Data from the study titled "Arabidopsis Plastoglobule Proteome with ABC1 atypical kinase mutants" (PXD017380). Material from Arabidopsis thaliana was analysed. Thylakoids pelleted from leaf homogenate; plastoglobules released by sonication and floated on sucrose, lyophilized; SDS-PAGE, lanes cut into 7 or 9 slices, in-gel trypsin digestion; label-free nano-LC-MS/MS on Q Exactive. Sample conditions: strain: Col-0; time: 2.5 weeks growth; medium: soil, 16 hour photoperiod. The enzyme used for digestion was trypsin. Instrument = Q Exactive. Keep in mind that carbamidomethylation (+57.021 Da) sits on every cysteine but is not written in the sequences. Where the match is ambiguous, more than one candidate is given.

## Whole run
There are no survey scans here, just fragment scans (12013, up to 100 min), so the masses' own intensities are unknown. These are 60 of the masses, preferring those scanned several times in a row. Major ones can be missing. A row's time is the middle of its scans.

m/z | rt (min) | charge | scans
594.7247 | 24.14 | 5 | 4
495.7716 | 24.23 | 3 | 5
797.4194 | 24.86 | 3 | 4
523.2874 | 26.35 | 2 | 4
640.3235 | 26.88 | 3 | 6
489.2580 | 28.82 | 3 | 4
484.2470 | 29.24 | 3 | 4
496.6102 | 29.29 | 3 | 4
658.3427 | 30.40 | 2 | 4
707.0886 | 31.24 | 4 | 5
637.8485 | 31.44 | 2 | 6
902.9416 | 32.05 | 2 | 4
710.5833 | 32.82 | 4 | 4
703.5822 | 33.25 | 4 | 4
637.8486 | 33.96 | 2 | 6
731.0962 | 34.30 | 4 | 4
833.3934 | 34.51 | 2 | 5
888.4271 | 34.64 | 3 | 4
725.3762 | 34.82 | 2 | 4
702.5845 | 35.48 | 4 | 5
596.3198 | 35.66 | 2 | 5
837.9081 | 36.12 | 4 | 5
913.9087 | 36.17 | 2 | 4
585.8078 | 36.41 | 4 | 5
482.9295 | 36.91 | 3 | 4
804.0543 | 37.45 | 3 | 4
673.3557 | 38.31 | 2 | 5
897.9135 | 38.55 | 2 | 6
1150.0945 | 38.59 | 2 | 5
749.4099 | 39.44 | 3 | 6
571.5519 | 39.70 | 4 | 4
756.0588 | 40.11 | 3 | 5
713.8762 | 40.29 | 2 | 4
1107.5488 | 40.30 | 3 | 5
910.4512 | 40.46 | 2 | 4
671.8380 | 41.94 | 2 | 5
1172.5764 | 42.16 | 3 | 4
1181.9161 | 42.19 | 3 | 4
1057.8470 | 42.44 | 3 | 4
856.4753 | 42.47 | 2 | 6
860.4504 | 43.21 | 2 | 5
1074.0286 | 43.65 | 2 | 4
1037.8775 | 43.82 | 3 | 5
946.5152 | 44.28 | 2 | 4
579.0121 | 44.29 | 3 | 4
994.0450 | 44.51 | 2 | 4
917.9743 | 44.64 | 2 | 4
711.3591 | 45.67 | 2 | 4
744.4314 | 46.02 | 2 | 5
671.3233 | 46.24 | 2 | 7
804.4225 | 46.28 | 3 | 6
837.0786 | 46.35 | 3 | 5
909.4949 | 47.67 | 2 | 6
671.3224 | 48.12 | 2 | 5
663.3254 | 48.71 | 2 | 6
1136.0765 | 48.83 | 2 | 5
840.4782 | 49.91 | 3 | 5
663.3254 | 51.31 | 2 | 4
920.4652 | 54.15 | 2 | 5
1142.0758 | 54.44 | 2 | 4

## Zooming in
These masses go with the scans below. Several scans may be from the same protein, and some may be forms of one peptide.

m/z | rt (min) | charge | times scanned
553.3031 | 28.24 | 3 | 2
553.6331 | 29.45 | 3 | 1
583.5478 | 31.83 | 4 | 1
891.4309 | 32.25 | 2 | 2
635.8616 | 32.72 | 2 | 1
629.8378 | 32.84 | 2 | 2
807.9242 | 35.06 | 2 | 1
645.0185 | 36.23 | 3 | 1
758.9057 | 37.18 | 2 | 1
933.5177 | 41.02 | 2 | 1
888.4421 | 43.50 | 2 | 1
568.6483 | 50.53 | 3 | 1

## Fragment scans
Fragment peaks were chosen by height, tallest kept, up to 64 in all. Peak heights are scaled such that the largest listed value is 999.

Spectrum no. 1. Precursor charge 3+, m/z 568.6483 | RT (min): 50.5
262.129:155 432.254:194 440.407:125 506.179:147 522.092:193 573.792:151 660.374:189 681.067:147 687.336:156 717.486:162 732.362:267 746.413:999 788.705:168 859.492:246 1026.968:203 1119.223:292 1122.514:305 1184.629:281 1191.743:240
Peak identities:
m/z 746.413: y7
m/z 859.492: y8
m/z 732.362: b6
Peptide candidates:
1. IINFEDLISNIVADK | 60%

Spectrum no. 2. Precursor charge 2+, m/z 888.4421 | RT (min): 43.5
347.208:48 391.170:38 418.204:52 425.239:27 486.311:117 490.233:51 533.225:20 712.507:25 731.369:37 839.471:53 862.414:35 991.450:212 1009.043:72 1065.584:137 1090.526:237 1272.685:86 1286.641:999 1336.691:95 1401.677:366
Peak identities:
m/z 418.204: y3
m/z 533.225: y4
m/z 731.369: y6
m/z 862.414: y7
m/z 991.450: y8
m/z 1090.526: y9
m/z 1286.641: y11
m/z 1401.677: y12
m/z 490.233: b5
m/z 425.239: PVVE internal
Peptide candidates:
1. FGAVDPVVEMVVDNER | 99%

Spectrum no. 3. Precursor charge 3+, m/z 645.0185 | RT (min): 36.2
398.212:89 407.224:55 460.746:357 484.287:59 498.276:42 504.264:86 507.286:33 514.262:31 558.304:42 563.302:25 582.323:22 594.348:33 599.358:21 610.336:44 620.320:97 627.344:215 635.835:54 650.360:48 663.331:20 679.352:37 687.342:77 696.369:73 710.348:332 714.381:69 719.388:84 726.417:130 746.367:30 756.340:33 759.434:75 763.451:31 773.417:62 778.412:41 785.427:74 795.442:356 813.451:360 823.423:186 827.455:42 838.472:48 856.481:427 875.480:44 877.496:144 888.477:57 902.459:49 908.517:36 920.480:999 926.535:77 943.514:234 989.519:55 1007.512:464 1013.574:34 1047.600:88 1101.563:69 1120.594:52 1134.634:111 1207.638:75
Peak identities:
m/z 710.348: y6
m/z 823.423: y7
m/z 920.480: y8
m/z 460.746: y8²⁺
m/z 1007.512: y9
m/z 504.264: y9²⁺
m/z 1120.594: y10
m/z 1207.638: y11
m/z 514.262: b5
m/z 627.344: b6
m/z 726.417: b7
m/z 813.451: b8
m/z 407.224: b8²⁺
m/z 926.535: b9
m/z 1013.574: b10
m/z 507.286: b10²⁺
m/z 856.481: y8-CH4SO
m/z 902.459: y8-H2O
m/z 943.514: y9-CH4SO
m/z 795.442: b8-H2O
m/z 908.517: b9-H2O
m/z 498.276: b10-H2O²⁺
m/z 599.358: a6
m/z 687.342: PLSM[Oxidation]LE internal
Peptide candidates:
1. SNKPSIVSISPLSM[Oxidation]LESK | 90%

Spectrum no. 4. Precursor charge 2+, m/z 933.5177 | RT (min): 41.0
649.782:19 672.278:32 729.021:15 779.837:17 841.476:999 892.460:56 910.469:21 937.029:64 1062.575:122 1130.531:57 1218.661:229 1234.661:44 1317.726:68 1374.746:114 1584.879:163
Peak identities:
m/z 892.460: y10
m/z 1062.575: y12
m/z 1218.661: y14
m/z 1317.726: y15
m/z 1374.746: y16
m/z 1584.879: y18
m/z 841.476: y19²⁺
Peptide candidates:
1. PSPPLGVGVGLGFGAASVAGR | 90%

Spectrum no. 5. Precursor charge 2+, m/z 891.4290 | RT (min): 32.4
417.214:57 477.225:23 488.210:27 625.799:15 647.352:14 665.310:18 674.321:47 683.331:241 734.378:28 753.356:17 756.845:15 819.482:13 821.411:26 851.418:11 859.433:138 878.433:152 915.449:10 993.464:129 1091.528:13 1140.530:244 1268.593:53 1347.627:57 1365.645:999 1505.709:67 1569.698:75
Peak identities:
m/z 647.352: y6
m/z 734.378: y7
m/z 821.411: y8
m/z 878.433: y9
m/z 993.464: y10
m/z 1140.530: y11
m/z 1268.593: y12
m/z 1365.645: y13
m/z 683.331: y13²⁺
m/z 756.845: y14²⁺
m/z 1569.698: y15
m/z 417.214: b4
m/z 625.799: y12-H2O²⁺
m/z 1347.627: y13-H2O
m/z 674.321: y13-H2O²⁺
m/z 1505.709: y15-CH4SO
m/z 859.433: precursor-CH4SO²⁺
Peptide candidates:
1. IVGM[Oxidation]PQFDGSSGLSNTR | 99%

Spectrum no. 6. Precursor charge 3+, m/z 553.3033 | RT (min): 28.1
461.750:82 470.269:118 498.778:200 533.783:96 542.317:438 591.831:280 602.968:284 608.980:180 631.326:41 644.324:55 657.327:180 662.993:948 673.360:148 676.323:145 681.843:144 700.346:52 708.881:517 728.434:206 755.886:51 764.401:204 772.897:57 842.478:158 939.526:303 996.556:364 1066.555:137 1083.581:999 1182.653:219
Peak identities:
m/z 728.434: y7
m/z 842.478: y8
m/z 939.526: y9
m/z 470.269: y9²⁺
m/z 996.556: y10
m/z 498.778: y10²⁺
m/z 1083.581: y11
m/z 1182.653: y12
m/z 591.831: y12²⁺
m/z 673.360: y13²⁺
m/z 708.881: y14²⁺
m/z 461.750: y9-NH3²⁺
m/z 1066.555: y11-NH3
m/z 533.783: y11-NH3²⁺
m/z 764.401: y15-NH3²⁺
Peptide candidates:
1. LQAYVSGPNGEGPLKK | 99%

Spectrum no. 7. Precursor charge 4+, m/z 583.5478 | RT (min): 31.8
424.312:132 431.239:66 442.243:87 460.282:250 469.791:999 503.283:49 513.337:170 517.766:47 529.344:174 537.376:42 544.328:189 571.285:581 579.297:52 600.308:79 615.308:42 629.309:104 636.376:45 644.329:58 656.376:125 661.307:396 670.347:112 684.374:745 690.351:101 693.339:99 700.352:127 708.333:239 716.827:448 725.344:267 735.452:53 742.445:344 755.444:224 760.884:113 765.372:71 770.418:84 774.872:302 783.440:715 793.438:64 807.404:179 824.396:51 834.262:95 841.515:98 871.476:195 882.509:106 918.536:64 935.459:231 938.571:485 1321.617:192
Peak identities:
m/z 579.297: y4
m/z 708.333: y5
m/z 807.404: y6
m/z 935.459: y7
m/z 517.766: y8²⁺
m/z 1321.617: y11
m/z 661.307: y11²⁺
m/z 725.344: y12²⁺
m/z 774.872: y13²⁺
m/z 824.396: y14²⁺
m/z 442.243: b4
m/z 571.285: b5
m/z 684.374: b6
m/z 783.440: b7
m/z 882.509: b8
m/z 629.309: y11-CH4SO²⁺
m/z 693.339: y12-CH4SO²⁺
m/z 716.827: y12-NH3²⁺
m/z 690.351: b13-NH3²⁺
m/z 656.376: a6
m/z 755.444: a7
Peptide candidates:
1. GRLDEIVVQGDDVQVEEM[Oxidation]RK | 99%

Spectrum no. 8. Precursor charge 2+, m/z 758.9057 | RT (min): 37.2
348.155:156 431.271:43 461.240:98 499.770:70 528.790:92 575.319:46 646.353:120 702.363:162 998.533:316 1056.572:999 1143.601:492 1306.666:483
Peak identities:
m/z 575.319: y5
m/z 646.353: y6
m/z 1056.572: y10
m/z 528.790: y10²⁺
m/z 1143.601: y11
m/z 1306.666: y12
m/z 702.363: y13²⁺
m/z 461.240: b4
m/z 348.155: PYS internal
Peptide candidates:
1. LPYSPAELAATEVR | 90%

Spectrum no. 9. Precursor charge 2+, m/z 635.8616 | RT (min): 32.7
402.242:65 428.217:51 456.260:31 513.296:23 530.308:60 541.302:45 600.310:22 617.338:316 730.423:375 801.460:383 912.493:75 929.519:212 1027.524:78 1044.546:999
Peak identities:
m/z 530.308: y5
m/z 617.338: y6
m/z 730.423: y7
m/z 801.460: y8
m/z 929.519: y9
m/z 1044.546: y10
m/z 541.302: b5
m/z 600.310: y6-NH3
m/z 912.493: y9-NH3
m/z 456.260: y9-H2O²⁺
m/z 1027.524: y10-NH3
m/z 428.217: IDQA internal
Peptide candidates:
1. LIDQALSQGGIR | 99%

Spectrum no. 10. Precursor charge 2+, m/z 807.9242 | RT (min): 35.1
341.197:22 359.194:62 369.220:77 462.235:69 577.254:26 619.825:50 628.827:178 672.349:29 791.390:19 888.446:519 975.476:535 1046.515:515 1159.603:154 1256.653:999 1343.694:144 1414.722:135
Peak identities:
m/z 462.235: y4
m/z 577.254: y5
m/z 791.390: y7
m/z 888.446: y8
m/z 975.476: y9
m/z 1046.515: y10
m/z 1159.603: y11
m/z 1256.653: y12
m/z 628.827: y12²⁺
m/z 1343.694: y13
m/z 672.349: y13²⁺
m/z 1414.722: y14
m/z 359.194: b4
m/z 619.825: y12-H2O²⁺
Peptide candidates:
1. SLASPLASPTLDEASR | 99%

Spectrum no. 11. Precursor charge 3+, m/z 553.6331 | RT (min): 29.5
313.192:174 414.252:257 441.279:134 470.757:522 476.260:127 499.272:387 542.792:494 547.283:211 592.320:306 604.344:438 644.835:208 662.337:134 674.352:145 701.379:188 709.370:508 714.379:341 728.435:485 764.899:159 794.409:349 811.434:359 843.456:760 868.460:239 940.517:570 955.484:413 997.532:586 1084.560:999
Compared with scan 6, this peptide measures about 0.99 Da heavier. Recurring here: that scan's y7. Shifted by that mass, divided by the ion's charge: that scan's y8 to 843.456, y9 to 940.517, y9²⁺ to 470.757, y10 to 997.532, y10²⁺ to 499.272.
Peak identities:
m/z 728.435: y7
m/z 843.456: y8
m/z 940.517: y9
m/z 470.757: y9²⁺
m/z 997.532: y10
m/z 499.272: y10²⁺
m/z 1084.560: y11
m/z 542.792: y11²⁺
m/z 592.320: y12²⁺
m/z 709.370: y14²⁺
m/z 313.192: b3
m/z 476.260: b4
m/z 764.899: y15-NH3²⁺
Peptide candidates:
1. LQAYVSGPN[Deamidated]GEGPLKK | 98%

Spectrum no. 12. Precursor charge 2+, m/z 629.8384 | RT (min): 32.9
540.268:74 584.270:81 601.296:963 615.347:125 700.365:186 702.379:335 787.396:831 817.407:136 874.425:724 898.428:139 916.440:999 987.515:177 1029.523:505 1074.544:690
Peak identities:
m/z 615.347: y5
m/z 702.379: y6
m/z 817.407: y7
m/z 874.425: y8
m/z 987.515: y9
m/z 1074.544: y10
Peptide candidates:
1. AISLGDSPTLER | 99%

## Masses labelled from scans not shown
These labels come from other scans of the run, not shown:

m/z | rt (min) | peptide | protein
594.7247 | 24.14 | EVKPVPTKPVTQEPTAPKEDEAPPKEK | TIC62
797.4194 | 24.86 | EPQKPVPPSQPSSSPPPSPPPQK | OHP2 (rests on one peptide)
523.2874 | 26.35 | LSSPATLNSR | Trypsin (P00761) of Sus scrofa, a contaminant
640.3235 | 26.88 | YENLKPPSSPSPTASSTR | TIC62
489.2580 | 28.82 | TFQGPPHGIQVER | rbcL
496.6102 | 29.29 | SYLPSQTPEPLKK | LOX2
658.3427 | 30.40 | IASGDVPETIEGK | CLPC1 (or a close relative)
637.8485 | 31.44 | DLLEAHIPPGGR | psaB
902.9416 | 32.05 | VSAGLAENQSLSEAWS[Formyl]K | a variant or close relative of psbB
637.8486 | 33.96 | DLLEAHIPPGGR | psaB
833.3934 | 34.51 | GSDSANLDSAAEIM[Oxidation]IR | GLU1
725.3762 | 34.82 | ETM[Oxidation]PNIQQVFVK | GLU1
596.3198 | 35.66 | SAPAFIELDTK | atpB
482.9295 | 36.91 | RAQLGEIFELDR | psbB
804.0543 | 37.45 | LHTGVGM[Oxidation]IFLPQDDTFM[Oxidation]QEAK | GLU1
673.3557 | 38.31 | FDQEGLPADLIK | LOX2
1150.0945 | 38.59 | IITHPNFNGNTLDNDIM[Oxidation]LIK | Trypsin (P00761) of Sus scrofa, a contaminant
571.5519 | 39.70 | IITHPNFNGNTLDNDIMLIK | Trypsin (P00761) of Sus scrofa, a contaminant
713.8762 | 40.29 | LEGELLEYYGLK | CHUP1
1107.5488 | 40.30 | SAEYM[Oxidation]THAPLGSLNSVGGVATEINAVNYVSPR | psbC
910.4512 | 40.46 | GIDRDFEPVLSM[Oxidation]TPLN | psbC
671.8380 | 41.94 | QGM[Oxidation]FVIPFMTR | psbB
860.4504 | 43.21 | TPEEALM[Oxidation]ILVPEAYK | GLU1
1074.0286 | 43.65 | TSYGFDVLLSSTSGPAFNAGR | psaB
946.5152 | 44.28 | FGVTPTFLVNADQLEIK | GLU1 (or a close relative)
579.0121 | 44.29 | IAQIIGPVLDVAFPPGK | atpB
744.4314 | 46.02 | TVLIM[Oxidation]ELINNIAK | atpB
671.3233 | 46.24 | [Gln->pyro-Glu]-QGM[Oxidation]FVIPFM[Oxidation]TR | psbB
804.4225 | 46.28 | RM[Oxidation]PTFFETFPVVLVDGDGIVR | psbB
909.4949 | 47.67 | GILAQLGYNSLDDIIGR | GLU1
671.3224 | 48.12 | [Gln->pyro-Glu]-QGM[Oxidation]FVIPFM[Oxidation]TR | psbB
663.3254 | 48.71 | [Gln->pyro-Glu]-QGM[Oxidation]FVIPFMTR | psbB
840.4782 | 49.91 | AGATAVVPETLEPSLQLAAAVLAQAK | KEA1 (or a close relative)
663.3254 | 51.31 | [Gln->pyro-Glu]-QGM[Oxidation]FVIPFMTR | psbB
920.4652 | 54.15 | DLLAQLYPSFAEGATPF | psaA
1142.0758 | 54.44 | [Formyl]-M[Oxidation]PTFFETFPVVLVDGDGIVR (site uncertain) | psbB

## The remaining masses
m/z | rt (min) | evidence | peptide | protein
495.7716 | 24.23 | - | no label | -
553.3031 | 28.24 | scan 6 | LQAYVSGPNGEGPLKK | NUP155
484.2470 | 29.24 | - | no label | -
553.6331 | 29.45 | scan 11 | LQAYVSGPN[Deamidated]GEGPLKK | NUP155
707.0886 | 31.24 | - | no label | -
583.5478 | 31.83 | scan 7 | GRLDEIVVQGDDVQVEEM[Oxidation]RK | CCB1
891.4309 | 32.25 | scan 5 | IVGM[Oxidation]PQFDGSSGLSNTR | NUP155
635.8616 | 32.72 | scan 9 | LIDQALSQGGIR | NUP155
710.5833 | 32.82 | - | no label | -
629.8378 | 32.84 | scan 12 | AISLGDSPTLER | NUP155
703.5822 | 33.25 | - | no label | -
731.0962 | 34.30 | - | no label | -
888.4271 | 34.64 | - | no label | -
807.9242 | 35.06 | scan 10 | SLASPLASPTLDEASR | NUP155
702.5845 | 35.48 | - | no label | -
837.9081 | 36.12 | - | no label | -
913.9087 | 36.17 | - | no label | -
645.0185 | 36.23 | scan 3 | SNKPSIVSISPLSM[Oxidation]LESK | NUP155
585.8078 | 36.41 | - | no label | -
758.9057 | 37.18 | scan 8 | LPYSPAELAATEVR | NUP155
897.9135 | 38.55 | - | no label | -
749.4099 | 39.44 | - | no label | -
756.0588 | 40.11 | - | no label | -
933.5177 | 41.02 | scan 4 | PSPPLGVGVGLGFGAASVAGR | NUP155
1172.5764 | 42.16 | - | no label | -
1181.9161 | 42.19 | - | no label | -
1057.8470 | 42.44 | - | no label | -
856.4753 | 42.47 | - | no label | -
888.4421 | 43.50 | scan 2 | FGAVDPVVEMVVDNER | NUP155
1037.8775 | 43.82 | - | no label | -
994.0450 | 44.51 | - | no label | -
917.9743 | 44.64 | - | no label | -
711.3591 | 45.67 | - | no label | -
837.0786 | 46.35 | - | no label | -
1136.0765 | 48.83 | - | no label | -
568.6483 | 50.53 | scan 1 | IINFEDLISNIVADK (uncertain) | NUP155, if the peptide is right

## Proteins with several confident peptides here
- Scans 2, 3, 4, 5, 6, 8, 9, 10, 11 and 12: 9 peptides of Nuclear pore complex protein NUP155 (NUP155, F4HXV6). These scans cover residues 249-264, 276-291, 317-334, 383-403, 615-631, 772-785, 989-1004, 1116-1127 and 1274-1285 of its 1464 residues. Scan 1 may belong here too.